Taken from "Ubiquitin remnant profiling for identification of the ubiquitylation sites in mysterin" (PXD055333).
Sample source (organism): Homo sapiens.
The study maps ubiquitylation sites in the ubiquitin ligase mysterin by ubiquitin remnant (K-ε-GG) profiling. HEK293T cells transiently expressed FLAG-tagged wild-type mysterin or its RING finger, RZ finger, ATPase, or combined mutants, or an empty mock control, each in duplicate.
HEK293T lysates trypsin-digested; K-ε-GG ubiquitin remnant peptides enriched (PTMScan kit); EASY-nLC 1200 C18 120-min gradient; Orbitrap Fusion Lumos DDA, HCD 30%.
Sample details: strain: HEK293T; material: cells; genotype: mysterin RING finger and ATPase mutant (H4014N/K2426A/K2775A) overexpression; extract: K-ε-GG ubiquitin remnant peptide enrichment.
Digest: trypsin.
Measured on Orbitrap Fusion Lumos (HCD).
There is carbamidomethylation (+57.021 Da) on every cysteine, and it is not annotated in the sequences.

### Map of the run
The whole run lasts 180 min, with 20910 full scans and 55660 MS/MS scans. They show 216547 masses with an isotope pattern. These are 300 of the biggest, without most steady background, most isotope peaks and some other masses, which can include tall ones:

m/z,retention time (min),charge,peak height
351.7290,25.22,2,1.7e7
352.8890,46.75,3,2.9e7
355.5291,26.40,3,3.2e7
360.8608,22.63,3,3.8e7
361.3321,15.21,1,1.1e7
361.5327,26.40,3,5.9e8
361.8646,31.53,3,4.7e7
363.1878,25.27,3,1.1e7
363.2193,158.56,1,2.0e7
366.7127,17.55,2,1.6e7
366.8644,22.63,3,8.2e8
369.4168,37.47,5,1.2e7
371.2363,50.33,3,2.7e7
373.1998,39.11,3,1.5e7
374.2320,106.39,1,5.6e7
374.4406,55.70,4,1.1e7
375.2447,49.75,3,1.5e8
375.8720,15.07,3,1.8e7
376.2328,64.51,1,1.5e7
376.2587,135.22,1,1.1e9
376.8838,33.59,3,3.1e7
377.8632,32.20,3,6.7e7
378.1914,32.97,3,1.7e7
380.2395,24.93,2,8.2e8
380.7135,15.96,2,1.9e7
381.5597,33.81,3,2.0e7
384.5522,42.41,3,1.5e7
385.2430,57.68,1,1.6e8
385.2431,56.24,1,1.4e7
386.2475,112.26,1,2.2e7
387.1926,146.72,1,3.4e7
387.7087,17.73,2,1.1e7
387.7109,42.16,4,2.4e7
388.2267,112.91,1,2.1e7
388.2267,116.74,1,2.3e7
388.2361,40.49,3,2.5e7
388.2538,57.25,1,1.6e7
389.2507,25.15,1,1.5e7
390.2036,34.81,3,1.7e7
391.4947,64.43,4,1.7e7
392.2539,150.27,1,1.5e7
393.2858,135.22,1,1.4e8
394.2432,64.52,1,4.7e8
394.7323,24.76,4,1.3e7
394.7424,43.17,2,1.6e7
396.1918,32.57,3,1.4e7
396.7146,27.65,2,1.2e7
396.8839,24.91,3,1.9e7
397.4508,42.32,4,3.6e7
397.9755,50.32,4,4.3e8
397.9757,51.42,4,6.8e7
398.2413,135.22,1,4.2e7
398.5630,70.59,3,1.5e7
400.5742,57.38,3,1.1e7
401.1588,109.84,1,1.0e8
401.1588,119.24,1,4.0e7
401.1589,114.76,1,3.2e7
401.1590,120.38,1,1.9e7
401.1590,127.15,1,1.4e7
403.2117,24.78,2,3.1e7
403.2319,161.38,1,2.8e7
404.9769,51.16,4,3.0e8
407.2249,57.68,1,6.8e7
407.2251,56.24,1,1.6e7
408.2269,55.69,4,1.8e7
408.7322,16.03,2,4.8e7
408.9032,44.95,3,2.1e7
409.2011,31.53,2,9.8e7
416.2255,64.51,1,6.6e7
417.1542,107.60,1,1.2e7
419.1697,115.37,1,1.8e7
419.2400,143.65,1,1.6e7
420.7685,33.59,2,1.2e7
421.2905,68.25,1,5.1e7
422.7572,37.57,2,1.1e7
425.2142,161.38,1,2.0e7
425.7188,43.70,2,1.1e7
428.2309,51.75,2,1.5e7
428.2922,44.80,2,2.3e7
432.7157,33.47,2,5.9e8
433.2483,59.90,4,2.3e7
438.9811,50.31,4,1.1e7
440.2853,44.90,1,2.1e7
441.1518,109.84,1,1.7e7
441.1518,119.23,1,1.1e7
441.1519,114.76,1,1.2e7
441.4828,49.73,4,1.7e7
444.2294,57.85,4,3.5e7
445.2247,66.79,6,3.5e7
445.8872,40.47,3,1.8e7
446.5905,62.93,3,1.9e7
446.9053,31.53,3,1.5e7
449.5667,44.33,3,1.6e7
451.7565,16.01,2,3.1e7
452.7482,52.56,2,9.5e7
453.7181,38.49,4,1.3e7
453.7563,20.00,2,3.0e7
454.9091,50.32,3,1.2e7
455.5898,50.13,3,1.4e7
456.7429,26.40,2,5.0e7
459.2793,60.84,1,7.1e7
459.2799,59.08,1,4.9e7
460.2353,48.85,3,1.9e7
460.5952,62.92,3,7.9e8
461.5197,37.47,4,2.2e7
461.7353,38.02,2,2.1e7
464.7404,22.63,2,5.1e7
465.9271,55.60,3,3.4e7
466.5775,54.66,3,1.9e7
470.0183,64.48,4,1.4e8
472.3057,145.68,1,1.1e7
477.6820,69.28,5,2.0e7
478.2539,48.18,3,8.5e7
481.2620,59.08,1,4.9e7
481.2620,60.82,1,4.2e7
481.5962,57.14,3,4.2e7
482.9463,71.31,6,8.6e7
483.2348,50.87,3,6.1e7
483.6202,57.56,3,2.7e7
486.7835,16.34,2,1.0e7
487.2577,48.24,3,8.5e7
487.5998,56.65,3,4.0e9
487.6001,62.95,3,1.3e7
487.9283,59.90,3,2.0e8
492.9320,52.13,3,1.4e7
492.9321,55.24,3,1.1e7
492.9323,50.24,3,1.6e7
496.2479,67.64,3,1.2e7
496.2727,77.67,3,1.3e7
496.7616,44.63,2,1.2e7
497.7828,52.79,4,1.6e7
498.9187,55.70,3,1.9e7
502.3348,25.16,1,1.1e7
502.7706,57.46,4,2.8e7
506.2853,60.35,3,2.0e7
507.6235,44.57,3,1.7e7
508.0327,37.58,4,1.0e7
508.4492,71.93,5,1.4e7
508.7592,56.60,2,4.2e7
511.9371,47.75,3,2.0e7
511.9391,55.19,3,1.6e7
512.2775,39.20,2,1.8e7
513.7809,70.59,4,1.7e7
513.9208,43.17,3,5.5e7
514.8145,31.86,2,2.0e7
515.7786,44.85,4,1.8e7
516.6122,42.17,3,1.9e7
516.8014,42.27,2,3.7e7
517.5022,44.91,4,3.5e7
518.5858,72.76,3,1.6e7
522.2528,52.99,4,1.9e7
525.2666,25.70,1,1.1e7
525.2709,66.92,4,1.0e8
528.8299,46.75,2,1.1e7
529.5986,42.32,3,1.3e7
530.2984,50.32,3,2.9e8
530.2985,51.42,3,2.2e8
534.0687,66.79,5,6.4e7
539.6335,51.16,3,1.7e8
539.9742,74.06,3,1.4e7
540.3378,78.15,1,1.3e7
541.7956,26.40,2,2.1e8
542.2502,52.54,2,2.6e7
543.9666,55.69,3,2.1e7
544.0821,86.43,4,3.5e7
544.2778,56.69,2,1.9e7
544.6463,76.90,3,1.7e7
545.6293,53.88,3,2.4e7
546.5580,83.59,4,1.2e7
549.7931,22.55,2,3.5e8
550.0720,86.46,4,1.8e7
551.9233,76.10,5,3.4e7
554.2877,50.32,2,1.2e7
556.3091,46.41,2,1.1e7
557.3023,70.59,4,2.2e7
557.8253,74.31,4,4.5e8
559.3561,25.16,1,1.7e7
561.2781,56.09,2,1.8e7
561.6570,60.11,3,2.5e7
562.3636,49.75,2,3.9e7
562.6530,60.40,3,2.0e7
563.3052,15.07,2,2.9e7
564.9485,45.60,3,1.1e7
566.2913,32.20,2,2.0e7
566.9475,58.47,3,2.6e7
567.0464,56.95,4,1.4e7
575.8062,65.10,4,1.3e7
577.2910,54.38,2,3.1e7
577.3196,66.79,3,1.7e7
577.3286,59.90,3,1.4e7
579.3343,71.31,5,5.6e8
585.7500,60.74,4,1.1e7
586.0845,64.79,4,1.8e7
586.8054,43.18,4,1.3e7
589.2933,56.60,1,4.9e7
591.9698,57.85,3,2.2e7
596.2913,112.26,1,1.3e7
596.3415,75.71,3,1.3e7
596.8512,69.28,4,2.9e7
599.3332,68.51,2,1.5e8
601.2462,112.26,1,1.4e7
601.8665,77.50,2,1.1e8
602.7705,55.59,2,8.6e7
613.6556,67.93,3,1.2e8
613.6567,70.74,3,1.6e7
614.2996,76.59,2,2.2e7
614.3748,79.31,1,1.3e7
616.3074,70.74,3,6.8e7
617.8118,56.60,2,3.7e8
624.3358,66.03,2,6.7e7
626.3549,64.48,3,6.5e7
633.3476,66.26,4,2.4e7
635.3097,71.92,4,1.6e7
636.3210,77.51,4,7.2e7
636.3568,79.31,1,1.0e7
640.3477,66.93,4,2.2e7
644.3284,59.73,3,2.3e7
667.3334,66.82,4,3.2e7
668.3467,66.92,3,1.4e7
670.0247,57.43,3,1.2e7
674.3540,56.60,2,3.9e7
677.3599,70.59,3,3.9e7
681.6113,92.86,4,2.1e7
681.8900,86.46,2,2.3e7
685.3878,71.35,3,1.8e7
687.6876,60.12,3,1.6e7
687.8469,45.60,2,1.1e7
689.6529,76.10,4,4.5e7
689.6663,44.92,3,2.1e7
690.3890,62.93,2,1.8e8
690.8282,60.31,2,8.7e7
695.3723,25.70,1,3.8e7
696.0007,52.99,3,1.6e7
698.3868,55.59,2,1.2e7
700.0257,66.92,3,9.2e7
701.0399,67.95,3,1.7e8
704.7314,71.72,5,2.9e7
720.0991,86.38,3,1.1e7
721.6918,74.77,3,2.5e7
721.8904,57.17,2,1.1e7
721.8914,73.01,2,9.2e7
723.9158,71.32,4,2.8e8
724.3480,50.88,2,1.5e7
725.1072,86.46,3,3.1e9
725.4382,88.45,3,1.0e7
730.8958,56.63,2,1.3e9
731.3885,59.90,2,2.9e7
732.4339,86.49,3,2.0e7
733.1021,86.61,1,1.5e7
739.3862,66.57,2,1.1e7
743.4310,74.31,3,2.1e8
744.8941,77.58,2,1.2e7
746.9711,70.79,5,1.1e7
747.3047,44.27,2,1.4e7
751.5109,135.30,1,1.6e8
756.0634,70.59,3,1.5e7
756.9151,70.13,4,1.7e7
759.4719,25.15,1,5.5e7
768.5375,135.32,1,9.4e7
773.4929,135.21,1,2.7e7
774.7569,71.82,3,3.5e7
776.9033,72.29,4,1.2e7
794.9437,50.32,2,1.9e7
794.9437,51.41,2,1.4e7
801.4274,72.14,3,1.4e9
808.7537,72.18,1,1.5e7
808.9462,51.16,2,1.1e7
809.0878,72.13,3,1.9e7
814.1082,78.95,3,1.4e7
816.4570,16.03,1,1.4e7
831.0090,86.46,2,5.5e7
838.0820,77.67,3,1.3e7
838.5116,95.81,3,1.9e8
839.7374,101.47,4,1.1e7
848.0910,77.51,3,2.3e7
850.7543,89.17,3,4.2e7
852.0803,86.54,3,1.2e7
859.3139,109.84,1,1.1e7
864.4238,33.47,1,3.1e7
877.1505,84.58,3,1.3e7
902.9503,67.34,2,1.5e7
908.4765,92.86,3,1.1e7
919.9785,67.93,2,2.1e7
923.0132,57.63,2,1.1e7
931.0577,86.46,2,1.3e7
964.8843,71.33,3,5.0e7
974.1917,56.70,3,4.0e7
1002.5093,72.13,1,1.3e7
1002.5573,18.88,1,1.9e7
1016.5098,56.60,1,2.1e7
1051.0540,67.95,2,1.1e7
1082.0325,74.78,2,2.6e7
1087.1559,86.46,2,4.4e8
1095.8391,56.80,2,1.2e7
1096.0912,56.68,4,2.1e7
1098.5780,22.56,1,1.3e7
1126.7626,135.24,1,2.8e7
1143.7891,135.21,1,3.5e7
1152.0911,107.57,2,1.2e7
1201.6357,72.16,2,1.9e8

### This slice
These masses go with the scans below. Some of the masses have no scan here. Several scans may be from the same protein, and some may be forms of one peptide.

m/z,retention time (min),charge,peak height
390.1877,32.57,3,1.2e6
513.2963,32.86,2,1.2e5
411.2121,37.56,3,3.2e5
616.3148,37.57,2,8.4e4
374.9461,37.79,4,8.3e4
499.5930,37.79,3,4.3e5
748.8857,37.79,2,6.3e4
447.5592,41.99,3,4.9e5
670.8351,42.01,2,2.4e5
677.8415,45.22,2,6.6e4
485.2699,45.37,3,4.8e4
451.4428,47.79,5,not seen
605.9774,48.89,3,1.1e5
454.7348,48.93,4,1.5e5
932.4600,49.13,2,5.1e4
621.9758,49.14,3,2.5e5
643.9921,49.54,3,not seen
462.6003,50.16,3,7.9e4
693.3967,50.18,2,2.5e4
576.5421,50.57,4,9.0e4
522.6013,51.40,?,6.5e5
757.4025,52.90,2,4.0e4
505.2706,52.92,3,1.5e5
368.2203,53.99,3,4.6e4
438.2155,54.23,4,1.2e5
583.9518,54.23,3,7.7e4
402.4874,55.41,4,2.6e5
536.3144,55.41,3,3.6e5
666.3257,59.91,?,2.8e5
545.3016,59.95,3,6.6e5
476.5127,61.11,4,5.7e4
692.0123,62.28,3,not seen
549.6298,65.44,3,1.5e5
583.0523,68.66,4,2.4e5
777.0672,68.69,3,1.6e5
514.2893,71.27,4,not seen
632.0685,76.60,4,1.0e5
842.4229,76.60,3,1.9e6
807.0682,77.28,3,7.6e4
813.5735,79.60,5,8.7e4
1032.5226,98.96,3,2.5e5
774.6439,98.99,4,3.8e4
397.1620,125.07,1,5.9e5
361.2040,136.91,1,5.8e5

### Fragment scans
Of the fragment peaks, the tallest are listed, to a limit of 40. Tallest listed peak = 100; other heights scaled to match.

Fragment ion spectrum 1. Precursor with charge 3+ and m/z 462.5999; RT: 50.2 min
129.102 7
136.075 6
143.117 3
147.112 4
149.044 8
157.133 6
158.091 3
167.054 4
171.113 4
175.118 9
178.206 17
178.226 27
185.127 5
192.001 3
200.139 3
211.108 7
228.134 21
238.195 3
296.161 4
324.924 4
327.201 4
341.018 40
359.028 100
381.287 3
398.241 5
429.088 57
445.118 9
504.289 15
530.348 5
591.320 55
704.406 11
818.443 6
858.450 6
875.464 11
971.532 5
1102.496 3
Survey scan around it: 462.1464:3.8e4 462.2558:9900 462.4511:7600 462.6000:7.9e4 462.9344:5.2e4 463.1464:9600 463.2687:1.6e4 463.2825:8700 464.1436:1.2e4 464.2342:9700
Peak annotations: 175.118 y1, 504.289 y3, 591.320 y4, 296.161 y4(2+), 704.406 y5, 818.443 y6, 875.464 y7, 228.134 b2, 327.201 b3, 398.241 b4, 158.091 y1-NH3, 858.450 y7-NH3, 971.532 y8-NH3, 211.108 b2-NH3, 200.139 a2
Candidate peptides:
- VQVALGNISSK(+114.04)R, probability 99%
Source protein: Dynactin subunit 3 (DCTN3, O75935)

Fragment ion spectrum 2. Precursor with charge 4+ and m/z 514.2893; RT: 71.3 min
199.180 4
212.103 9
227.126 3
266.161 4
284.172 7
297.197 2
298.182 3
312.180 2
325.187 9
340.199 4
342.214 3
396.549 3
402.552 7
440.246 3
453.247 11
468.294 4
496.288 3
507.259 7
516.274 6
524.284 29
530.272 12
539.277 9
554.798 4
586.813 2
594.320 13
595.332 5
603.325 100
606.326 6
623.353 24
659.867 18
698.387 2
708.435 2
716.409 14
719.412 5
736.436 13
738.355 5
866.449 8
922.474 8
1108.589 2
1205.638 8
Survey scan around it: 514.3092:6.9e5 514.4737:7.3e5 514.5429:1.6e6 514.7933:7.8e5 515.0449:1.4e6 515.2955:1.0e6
Peak annotations: 623.353 y5, 312.180 y5(2+), 736.436 y6, 1205.638 b10, 603.325 b10(2+), 402.552 b10(3+), 659.867 b11(2+), 440.246 b11(3+), 716.409 b12(2+), 606.326 y5-NH3, 719.412 y6-NH3, 516.274 b9-H2O(2+), 594.320 b10-H2O(2+)
Candidate peptides:
- GRNHPDFPKRLLTAYIR, probability 55%
Source protein: Putative upstream-binding factor 1-like protein 6 (UBTFL6, P0CB48), if the peptide is right

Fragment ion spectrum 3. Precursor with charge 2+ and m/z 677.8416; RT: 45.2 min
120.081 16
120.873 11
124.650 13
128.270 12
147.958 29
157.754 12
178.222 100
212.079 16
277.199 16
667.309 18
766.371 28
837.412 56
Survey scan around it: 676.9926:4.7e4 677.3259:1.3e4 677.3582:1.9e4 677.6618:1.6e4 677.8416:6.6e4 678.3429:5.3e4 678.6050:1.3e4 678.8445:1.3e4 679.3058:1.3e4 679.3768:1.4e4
Peak annotations: 766.371 y7, 837.412 b7, 120.081 imm(F)
Candidate peptides:
- GAFK(+114.04)AFTGEGQK, probability 60%
Source protein: NSFL1 cofactor p47 (NSFL1C, Q9UNZ2), if the peptide is right

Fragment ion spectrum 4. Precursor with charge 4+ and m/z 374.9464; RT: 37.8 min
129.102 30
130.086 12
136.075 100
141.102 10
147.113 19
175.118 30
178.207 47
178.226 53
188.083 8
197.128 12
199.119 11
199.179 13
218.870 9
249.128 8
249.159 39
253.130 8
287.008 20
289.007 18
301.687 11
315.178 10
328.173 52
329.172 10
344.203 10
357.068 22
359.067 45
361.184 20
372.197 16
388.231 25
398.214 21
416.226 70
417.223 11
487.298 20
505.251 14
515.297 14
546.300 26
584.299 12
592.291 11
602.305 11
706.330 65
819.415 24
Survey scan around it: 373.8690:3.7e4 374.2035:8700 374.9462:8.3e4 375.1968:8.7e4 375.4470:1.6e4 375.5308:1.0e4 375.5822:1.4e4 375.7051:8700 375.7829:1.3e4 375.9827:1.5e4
Peak annotations: 175.118 y1, 546.300 y3, 706.330 y4, 819.415 y5, 361.184 y7(3+), 315.178 b3, 416.226 b4, 515.297 b5, 398.214 b4-H2O, 388.231 a4, 487.298 a5, 136.075 imm(Y)
Candidate peptides:
- RGTTVYLCEK(+114.04)R, probability 99%
Source protein: Exosome complex exonuclease RRP44 (DIS3, Q9Y2L1)

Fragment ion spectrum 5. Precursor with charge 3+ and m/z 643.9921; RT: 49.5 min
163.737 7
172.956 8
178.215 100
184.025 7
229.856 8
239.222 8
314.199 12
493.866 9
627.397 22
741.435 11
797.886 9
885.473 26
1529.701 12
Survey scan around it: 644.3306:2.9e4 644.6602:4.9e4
Peak annotations: 627.397 y4, 314.199 y4(2+), 741.435 y5, 885.473 y7
Candidate peptides:
- TTHYTPLACGSNPLK(+114.04)R, probability 60%
Source protein: H/ACA ribonucleoprotein complex subunit DKC1 (DKC1, O60832), if the peptide is right

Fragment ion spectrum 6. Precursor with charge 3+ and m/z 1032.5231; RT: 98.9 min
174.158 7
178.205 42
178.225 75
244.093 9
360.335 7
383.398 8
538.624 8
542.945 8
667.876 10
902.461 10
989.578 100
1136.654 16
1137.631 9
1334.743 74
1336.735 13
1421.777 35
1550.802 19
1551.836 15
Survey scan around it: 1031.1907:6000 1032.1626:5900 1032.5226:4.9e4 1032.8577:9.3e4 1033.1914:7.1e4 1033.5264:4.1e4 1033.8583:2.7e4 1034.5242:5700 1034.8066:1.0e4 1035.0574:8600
Peak annotations: 989.578 y8, 1136.654 y9, 1334.743 y11, 667.876 y11(2+), 1421.777 y12, 1550.802 y13, 902.461 b8, 244.093 int. DQ
Candidate peptides:
- TDTAK(+114.04)SLAESLDQAESPTFPYLNTLLR, probability 60%
Source protein: Exosome complex exonuclease RRP44 (DIS3, Q9Y2L1), if the peptide is right

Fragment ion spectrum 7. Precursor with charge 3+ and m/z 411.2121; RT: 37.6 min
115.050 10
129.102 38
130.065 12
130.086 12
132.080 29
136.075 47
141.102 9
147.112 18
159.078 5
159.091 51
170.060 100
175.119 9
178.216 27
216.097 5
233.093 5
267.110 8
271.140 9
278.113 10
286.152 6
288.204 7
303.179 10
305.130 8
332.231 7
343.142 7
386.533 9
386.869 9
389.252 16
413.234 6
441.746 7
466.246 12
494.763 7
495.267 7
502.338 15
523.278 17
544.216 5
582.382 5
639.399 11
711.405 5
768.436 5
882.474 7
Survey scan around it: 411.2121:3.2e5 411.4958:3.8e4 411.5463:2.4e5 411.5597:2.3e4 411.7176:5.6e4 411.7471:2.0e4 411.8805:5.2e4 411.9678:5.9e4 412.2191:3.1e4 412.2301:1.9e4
Peak annotations: 147.112 y1, 389.252 y2, 502.338 y3, 639.399 y4, 768.436 y5, 882.474 y6, 441.746 y6(2+), 523.278 y7(2+), 129.102 y1-H2O, 130.086 y1-NH3, 544.216 int. YNEH, 136.075 imm(Y), 159.091 imm(W)
Candidate peptides:
- WYNEHLK(+114.04)K, probability 99%
Source protein: Exosome complex exonuclease RRP44 (DIS3, Q9Y2L1)

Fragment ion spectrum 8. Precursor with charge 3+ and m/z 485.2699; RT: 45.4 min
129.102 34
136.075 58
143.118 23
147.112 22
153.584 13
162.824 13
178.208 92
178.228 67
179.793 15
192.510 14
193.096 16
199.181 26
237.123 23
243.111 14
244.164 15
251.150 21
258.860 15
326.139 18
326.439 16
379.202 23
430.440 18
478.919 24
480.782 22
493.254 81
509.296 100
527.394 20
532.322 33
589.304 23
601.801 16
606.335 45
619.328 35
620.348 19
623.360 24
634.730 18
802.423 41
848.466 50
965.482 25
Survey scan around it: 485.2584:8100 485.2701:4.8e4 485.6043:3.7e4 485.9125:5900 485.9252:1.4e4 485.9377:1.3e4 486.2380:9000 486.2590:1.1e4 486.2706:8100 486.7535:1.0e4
Peak annotations: 147.112 y1, 379.202 y3, 251.150 b2, 493.254 b5, 606.335 b6, 848.466 b7, 129.102 y1-H2O, 589.304 b6-NH3, 243.111 int. GNA
Candidate peptides:
- HLGNAIK(+114.04)QVTMK, probability 99%
Source protein: Nuclear pore complex protein Nup88 (NUP88, Q99567)

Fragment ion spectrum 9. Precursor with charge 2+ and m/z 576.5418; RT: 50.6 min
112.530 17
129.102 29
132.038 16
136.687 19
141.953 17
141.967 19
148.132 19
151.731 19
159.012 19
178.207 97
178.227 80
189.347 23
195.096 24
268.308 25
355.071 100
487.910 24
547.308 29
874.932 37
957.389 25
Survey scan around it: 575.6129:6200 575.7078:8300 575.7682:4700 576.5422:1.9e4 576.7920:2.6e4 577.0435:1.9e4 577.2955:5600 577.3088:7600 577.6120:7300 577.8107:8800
Peak annotations: no ion series assigned
Candidate peptides: not identified

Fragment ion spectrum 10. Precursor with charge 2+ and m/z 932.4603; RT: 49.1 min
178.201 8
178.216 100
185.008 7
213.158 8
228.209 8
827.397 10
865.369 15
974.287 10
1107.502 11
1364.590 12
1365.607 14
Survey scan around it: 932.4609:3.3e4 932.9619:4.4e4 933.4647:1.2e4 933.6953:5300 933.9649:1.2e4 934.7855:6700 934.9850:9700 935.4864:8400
Peak annotations: 865.369 y8, 1107.502 y9, 1364.590 y11, 213.158 b2
Candidate peptides:
- VISSIEQK(+114.04)TMADGNEK, probability 90%
Source protein: 14-3-3 protein eta (YWHAH, Q04917)

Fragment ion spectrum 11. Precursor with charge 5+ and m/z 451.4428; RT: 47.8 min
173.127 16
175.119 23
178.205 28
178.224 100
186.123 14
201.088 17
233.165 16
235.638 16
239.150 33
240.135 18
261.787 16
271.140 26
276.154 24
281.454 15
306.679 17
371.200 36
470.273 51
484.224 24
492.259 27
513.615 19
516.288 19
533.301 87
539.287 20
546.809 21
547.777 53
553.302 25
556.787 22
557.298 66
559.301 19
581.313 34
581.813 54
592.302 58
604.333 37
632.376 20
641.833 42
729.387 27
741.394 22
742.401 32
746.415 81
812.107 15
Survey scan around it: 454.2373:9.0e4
Peak annotations: 276.154 y2, 533.301 y4, 604.333 y5, 741.394 y6, 371.200 y6(2+), 492.259 y8(2+), 556.787 y9(2+), 592.302 y10(2+), 641.833 y11(2+), 470.273 b4, 235.638 b4(2+), 557.298 b5, 729.387 b7, 547.777 y9-H2O(2+), 239.150 b2-NH3, 539.287 b5-H2O, 201.088 int. AE
Candidate peptides:
- VRVDSTAK(+114.04)VAEIEHAEKEK, probability 99%
Source protein: T-complex protein 1 subunit beta (CCT2, P78371)

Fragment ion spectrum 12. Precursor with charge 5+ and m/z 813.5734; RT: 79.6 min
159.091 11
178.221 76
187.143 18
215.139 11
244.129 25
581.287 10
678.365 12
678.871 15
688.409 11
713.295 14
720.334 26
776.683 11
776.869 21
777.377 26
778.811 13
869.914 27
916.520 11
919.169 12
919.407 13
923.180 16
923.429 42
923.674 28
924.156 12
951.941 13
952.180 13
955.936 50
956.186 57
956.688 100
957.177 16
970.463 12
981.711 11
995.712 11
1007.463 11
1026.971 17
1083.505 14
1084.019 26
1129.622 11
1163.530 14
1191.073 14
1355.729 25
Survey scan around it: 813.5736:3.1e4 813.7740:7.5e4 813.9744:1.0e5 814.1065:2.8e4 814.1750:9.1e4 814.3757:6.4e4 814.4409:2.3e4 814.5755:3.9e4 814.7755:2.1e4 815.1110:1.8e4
Peak annotations: 581.287 y9(2+), 720.334 y11(2+), 776.869 y12(2+), 869.914 y13(2+), 1026.971 y16(2+), 1083.505 y17(2+), 244.129 b3, 1163.530 b20(2+), 159.091 imm(W), 777.377 y12(2+)+i
Candidate peptides:
- SGVMSEK(+114.04)DHMVTMHDVLDAQWLYDNHKDESYLR, probability 60%
Source protein: H/ACA ribonucleoprotein complex subunit DKC1 (DKC1, O60832), if the peptide is right

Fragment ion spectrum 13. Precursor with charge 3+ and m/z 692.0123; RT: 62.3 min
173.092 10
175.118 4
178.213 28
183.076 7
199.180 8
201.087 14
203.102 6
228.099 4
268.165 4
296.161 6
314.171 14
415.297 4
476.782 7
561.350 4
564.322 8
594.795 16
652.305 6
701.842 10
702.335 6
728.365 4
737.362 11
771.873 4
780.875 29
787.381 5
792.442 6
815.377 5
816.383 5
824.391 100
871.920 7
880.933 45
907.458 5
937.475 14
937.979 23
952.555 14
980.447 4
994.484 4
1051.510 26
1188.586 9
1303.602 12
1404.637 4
Peak annotations: 175.118 y1, 564.322 y3, 792.442 y5, 907.458 y6, 994.484 y7, 1051.510 y8, 1188.586 y9, 594.795 y9(2+), 1303.602 y10, 652.305 y10(2+), 701.842 y11(2+), 737.362 y12(2+), 780.875 y13(2+), 824.391 y14(2+), 880.933 y15(2+), 937.475 y16(2+), 201.087 b2, 314.171 b3, 728.365 y12-H2O(2+), 771.873 y13-H2O(2+), 815.377 y14-H2O(2+), 871.920 y15-H2O(2+), 183.076 b2-H2O, 296.161 b3-H2O, 173.092 a2, 937.979 y16(2+)+i
Candidate peptides:
- EALLSSAVDHGSDEVK(+114.04)FR, probability 99%
Source protein: T-complex protein 1 subunit beta (CCT2, P78371)

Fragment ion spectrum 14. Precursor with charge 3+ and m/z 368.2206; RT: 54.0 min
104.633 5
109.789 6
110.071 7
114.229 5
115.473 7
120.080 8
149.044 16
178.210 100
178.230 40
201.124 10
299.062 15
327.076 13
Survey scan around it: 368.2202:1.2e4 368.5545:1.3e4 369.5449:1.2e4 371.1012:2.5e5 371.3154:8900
Peak annotations: no ion series assigned
Candidate peptides: unidentified

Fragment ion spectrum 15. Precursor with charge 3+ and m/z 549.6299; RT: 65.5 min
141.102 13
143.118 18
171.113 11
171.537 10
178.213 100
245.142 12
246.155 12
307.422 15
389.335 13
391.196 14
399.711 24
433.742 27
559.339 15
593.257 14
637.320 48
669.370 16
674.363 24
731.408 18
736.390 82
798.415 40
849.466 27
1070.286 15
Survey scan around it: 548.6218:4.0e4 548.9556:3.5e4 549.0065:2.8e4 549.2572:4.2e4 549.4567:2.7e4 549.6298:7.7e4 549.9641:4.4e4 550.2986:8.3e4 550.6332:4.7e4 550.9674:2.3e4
Peak annotations: 637.320 y5, 736.390 y6, 849.466 y7, 669.370 b5, 798.415 b6, 399.711 b6(2+), 391.196 b6-NH3(2+)
Candidate peptides:
- KK(+114.04)SPNELVDDLFK, probability 45%
- K(+114.04)KSPNELVDDLFK, probability 45%
The peaks do not settle the modification site.
Source protein: NSFL1 cofactor p47 (NSFL1C, Q9UNZ2)

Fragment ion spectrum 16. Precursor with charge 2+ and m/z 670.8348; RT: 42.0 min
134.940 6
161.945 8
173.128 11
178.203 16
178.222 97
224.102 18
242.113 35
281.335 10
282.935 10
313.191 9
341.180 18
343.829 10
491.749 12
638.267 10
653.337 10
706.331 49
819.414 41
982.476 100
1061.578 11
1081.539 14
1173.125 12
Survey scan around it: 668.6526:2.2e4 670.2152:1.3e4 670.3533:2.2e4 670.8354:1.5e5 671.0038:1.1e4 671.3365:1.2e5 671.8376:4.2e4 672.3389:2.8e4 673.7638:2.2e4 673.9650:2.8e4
Peak annotations: 706.331 y4, 819.414 y5, 982.476 y6, 491.749 y6(2+), 1081.539 y7, 242.113 b3-H2O, 341.180 b4-H2O
Candidate peptides:
- GTTVYLCEK(+114.04)R, probability 90%
Source protein: Exosome complex exonuclease RRP44 (DIS3, Q9Y2L1)

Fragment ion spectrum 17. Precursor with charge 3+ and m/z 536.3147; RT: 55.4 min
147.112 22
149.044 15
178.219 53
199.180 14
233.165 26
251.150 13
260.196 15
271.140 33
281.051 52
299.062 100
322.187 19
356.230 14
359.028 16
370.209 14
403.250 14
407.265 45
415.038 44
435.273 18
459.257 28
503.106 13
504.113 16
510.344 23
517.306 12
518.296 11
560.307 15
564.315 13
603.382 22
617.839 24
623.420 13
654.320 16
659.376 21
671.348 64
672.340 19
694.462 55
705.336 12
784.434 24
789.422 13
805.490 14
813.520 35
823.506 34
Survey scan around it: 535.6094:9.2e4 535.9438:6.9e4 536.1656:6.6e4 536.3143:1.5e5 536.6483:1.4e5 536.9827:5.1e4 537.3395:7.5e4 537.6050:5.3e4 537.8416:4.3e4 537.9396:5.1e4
Peak annotations: 147.112 y1, 260.196 y2, 510.344 y4, 623.420 y5, 694.462 y6, 823.506 y7, 356.230 b2, 671.348 b6, 784.434 b7, 617.839 b11(2+), 805.490 y7-H2O, 403.250 y7-H2O(2+), 517.306 y9-NH3(2+), 654.320 b6-NH3, 322.187 int. AIH, 435.273 int. AIHI
Candidate peptides:
- LK(+114.04)GSGNLEAIHIIK, probability 99%
Source protein: T-complex protein 1 subunit beta (CCT2, P78371)

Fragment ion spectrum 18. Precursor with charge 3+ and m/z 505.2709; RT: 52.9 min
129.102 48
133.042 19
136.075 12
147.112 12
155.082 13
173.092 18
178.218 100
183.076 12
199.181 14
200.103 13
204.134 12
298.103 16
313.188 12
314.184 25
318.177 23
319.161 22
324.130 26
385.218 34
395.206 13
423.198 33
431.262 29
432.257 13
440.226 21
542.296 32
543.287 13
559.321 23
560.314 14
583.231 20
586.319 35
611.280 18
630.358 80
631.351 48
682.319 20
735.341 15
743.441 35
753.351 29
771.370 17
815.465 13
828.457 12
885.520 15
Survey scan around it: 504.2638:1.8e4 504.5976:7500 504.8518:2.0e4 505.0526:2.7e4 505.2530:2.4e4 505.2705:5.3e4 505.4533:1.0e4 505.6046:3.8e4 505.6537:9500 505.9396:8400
Peak annotations: 147.112 y1, 204.134 y2, 318.177 y3, 431.262 y4, 559.321 y5, 630.358 y6, 743.441 y7, 885.520 y9, 771.370 b7, 129.102 y1-H2O, 542.296 y5-NH3, 183.076 b2-H2O, 298.103 b3-H2O, 611.280 b5-H2O, 682.319 b6-H2O, 753.351 b7-H2O, 173.092 a2, 200.103 int. AQ, 313.188 int. IAQ, 314.184 int. AK(+114.04), 385.218 int. AK(+114.04)A
Candidate peptides:
- EADAK(+114.04)AAIAQLNGK, probability 99%
Source protein: RNA-binding protein 14 (RBM14, Q96PK6)

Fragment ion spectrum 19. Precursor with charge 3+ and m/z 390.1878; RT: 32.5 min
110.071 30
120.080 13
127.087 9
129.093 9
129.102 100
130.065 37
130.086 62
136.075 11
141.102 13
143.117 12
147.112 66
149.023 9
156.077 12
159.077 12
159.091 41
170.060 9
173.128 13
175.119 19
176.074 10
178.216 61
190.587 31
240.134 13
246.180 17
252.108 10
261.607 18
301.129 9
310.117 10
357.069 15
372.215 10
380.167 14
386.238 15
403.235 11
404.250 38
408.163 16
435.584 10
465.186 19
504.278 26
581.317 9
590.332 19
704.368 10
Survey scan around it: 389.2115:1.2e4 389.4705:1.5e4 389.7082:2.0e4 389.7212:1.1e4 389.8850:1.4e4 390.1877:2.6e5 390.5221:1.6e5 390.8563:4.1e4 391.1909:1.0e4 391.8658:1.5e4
Peak annotations: no ion series assigned
Candidate peptides: no peptide assigned

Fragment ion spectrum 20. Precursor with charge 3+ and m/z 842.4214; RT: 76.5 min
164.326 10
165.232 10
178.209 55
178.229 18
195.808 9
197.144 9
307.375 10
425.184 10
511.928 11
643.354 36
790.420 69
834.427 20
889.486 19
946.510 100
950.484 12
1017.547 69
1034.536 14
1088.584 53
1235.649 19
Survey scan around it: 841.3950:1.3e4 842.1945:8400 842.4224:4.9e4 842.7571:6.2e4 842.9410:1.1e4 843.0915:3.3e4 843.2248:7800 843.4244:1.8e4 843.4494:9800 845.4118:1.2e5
Peak annotations: 643.354 y6, 790.420 y7, 889.486 y8, 946.510 y9, 1017.547 y10, 1088.584 y11, 1235.649 y12
Candidate peptides:
- TGASFQK(+114.04)AQQEFAAGVFSNPAVR, probability 90%
Source protein: Secretory carrier-associated membrane protein 3 (SCAMP3, O14828)

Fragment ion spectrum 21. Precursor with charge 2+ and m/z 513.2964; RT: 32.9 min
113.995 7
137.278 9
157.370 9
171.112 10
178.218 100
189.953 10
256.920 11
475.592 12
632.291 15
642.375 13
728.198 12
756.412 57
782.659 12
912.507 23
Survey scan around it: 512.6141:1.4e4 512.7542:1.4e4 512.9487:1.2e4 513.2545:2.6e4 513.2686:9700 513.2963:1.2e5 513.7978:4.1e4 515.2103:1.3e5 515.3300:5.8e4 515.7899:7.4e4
Peak annotations: 642.375 y4, 756.412 y5, 912.507 y7, 171.112 b2
Candidate peptides:
- IGVNQPK(+114.04)R, probability 99%
Source protein: T-complex protein 1 subunit beta (CCT2, P78371)

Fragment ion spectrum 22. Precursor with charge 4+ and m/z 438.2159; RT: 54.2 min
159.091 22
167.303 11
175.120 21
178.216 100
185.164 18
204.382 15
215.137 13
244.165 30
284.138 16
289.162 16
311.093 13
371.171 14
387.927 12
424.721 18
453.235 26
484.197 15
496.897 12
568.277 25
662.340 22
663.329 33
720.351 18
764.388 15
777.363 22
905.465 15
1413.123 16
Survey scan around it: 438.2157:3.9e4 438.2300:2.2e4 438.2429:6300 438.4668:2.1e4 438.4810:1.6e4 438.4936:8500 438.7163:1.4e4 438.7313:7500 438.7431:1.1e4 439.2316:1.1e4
Peak annotations: 175.120 y1, 289.162 y2, 662.340 y4, 777.363 y5, 905.465 y6, 453.235 y6(2+), 568.277 y8(2+), 484.197 b4-H2O, 371.171 int. PWS, 159.091 imm(W)
Candidate peptides:
- MPWSITEKDMK(+114.04)NR, probability 95%
Source protein: Exosome complex exonuclease RRP44 (DIS3, Q9Y2L1)

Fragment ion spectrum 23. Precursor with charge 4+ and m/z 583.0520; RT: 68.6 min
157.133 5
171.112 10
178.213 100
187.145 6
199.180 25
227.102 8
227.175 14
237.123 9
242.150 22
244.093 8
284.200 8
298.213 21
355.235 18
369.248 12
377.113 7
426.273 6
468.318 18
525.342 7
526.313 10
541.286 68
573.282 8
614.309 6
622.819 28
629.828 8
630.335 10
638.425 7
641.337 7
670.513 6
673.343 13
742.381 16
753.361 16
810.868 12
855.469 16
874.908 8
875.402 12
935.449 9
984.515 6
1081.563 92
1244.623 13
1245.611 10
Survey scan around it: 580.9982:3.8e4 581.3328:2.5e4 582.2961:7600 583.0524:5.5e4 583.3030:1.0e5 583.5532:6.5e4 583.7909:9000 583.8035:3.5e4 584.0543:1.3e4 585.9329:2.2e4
Peak annotations: 526.313 y3, 641.337 y4, 742.381 y5, 855.469 y6, 1081.563 y8, 541.286 y8(2+), 1244.623 y9, 622.819 y9(2+), 673.343 y10(2+), 753.361 y11(2+), 810.868 y12(2+), 874.908 y14(2+), 227.175 b2, 298.213 b3, 468.318 b5, 638.425 b7, 984.515 b10, 614.309 y9-NH3(2+), 199.180 a2, 171.112 int. AV, 227.102 int. PE, 242.150 int. AVA, 244.093 int. GAD, 284.200 int. LAV, 355.235 int. LAVA, 377.113 int. DCT, 875.402 y14(2+)+i
Candidate peptides:
- LLAVAIGADCTYPELTDK(+114.04)HK, probability 95%
Source protein: Exosome complex exonuclease RRP44 (DIS3, Q9Y2L1)

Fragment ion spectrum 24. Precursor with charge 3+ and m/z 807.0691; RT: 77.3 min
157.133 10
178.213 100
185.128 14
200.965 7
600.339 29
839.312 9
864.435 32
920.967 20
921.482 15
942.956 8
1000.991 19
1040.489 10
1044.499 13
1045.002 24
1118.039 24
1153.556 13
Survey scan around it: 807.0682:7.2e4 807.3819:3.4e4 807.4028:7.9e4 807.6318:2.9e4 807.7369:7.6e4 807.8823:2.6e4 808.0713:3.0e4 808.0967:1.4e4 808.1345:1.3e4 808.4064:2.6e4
Peak annotations: 864.435 y13(2+), 920.967 y14(2+), 1000.991 y15(2+), 1044.499 y16(2+), 1118.039 y17(2+), 1153.556 y18(2+), 185.128 b2, 157.133 a2, 1045.002 y16(2+)+i
Candidate peptides:
- LAFSCIWEMNHNAEILK(+114.04)TK, probability 55%
- LAFSCIWEMNHNAEILKTK(+114.04), probability 35%
The peaks do not settle the modification site.
Source protein: Exosome complex exonuclease RRP44 (DIS3, Q9Y2L1)

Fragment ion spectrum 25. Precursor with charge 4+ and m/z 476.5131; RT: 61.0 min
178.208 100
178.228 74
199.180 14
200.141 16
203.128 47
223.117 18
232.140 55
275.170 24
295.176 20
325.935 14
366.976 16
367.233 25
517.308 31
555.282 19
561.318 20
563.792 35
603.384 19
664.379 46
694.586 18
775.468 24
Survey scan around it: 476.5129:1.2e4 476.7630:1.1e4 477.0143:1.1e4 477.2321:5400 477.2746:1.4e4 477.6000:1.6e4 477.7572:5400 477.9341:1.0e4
Peak annotations: 275.170 y3, 517.308 y4, 664.379 y5, 563.792 b10(2+), 200.141 y2-H2O, 555.282 b10-NH3(2+)
Candidate peptides:
- KKSPNELVDDLFK(+114.04)GAK, probability 90%
Source protein: NSFL1 cofactor p47 (NSFL1C, Q9UNZ2)

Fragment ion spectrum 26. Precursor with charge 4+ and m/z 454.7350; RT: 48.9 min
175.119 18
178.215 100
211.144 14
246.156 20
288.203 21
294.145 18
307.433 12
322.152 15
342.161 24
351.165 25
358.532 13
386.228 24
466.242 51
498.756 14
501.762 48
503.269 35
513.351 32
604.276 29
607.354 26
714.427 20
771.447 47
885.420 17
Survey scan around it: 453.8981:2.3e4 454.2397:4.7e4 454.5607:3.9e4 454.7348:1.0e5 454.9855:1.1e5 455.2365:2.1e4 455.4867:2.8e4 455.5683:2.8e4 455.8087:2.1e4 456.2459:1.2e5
Peak annotations: 175.119 y1, 513.351 y4, 714.427 y6, 771.447 y7, 386.228 y7(2+), 466.242 y8(2+), 501.762 y9(2+), 604.276 b5, 351.165 b6(2+), 322.152 b3-H2O, 342.161 b6-H2O(2+), 211.144 int. PL
Candidate peptides:
- TTHYTPLACGSNPLKR, probability 99%
Source protein: H/ACA ribonucleoprotein complex subunit DKC1 (DKC1, O60832)

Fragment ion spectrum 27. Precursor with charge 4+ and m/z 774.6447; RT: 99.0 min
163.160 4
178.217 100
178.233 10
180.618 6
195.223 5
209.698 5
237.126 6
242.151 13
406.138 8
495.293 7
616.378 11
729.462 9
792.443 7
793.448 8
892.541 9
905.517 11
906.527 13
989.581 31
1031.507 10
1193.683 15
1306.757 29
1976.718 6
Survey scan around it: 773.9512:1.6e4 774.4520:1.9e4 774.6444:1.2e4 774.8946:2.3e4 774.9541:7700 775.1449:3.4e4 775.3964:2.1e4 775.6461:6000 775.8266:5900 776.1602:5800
Peak annotations: 616.378 y5, 729.462 y6, 892.541 y7, 989.581 y8, 495.293 y8(2+), 1031.507 b9
Candidate peptides:
- TDTAK(+114.04)SLAESLDQAESPTFPYLNTLLR, probability 60%
Source protein: Exosome complex exonuclease RRP44 (DIS3, Q9Y2L1), if the peptide is right

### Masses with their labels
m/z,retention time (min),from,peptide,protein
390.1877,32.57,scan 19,unassigned,-
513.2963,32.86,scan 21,IGVNQPK(+114.04)R,CCT2
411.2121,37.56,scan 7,WYNEHLK(+114.04)K,DIS3
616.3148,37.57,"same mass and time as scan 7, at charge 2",WYNEHLK(+114.04)K,DIS3
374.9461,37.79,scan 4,RGTTVYLCEK(+114.04)R,DIS3
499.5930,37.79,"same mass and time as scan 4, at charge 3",RGTTVYLCEK(+114.04)R,DIS3
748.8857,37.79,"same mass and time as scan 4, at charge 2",RGTTVYLCEK(+114.04)R,DIS3
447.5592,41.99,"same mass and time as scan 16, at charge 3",GTTVYLCEK(+114.04)R,DIS3
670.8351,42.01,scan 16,GTTVYLCEK(+114.04)R,DIS3
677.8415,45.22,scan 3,GAFK(+114.04)AFTGEGQK (uncertain),"NSFL1C, if the peptide is right"
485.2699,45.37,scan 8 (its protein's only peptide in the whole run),HLGNAIK(+114.04)QVTMK,NUP88 (rests on one peptide)
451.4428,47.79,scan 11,VRVDSTAK(+114.04)VAEIEHAEKEK,CCT2
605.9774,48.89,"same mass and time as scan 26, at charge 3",TTHYTPLACGSNPLKR,DKC1
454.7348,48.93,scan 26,TTHYTPLACGSNPLKR,DKC1
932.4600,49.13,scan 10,VISSIEQK(+114.04)TMADGNEK,YWHAH
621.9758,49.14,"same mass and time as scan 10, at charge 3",VISSIEQK(+114.04)TMADGNEK,YWHAH
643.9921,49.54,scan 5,TTHYTPLACGSNPLK(+114.04)R (uncertain),"DKC1, if the peptide is right"
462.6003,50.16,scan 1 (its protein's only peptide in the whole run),VQVALGNISSK(+114.04)R,DCTN3 (rests on one peptide)
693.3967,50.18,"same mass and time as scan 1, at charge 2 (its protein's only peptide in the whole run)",VQVALGNISSK(+114.04)R,DCTN3 (rests on one peptide)
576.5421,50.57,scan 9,unassigned,-
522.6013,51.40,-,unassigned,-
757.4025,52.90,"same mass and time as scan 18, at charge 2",EADAK(+114.04)AAIAQLNGK,RBM14
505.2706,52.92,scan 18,EADAK(+114.04)AAIAQLNGK,RBM14
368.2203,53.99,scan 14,unassigned,-
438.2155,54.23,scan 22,MPWSITEKDMK(+114.04)NR,DIS3
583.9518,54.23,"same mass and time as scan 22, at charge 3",MPWSITEKDMK(+114.04)NR,DIS3
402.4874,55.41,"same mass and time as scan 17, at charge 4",LK(+114.04)GSGNLEAIHIIK,CCT2
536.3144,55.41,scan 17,LK(+114.04)GSGNLEAIHIIK,CCT2
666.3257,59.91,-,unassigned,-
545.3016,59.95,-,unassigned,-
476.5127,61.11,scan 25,KKSPNELVDDLFK(+114.04)GAK,NSFL1C
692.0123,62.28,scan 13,EALLSSAVDHGSDEVK(+114.04)FR,CCT2
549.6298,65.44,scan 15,KK(+114.04)SPNELVDDLFK (site uncertain),NSFL1C
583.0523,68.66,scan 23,LLAVAIGADCTYPELTDK(+114.04)HK,DIS3
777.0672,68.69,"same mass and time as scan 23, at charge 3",LLAVAIGADCTYPELTDK(+114.04)HK,DIS3
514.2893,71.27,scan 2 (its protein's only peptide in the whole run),GRNHPDFPKRLLTAYIR (uncertain),"UBTFL6, if the peptide is right (rests on one peptide)"
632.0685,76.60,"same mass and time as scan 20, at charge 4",TGASFQK(+114.04)AQQEFAAGVFSNPAVR,SCAMP3
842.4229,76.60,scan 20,TGASFQK(+114.04)AQQEFAAGVFSNPAVR,SCAMP3
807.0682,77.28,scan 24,LAFSCIWEMNHNAEILK(+114.04)TK (site uncertain),DIS3
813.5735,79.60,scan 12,SGVMSEK(+114.04)DHMVTMHDVLDAQWLYDNHKDESYLR (uncertain),"DKC1, if the peptide is right"
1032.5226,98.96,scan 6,TDTAK(+114.04)SLAESLDQAESPTFPYLNTLLR (uncertain),"DIS3, if the peptide is right"
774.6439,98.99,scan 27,TDTAK(+114.04)SLAESLDQAESPTFPYLNTLLR (uncertain),"DIS3, if the peptide is right"
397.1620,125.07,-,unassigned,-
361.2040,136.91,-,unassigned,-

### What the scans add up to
- Scans 4, 7, 16, 22, 23 and 24: 6 peptides of Exosome complex exonuclease RRP44 (DIS3, Q9Y2L1). These scans cover residues 155-162, 455-467, 526-536, 558-576 and 790-809 of its 958 residues. Scans 6 and 27 may belong here too.
- Scans 11, 13, 17 and 21: 4 peptides of T-complex protein 1 subunit beta (CCT2, P78371). These scans cover residues 139-156, 190-203, 224-231 and 256-274 of its 535 residues.
- Scans 15 and 25: 2 peptides of NSFL1 cofactor p47 (NSFL1C, Q9UNZ2). These scans cover residues 112-127 of its 370 residues. Scan 3 may belong here too.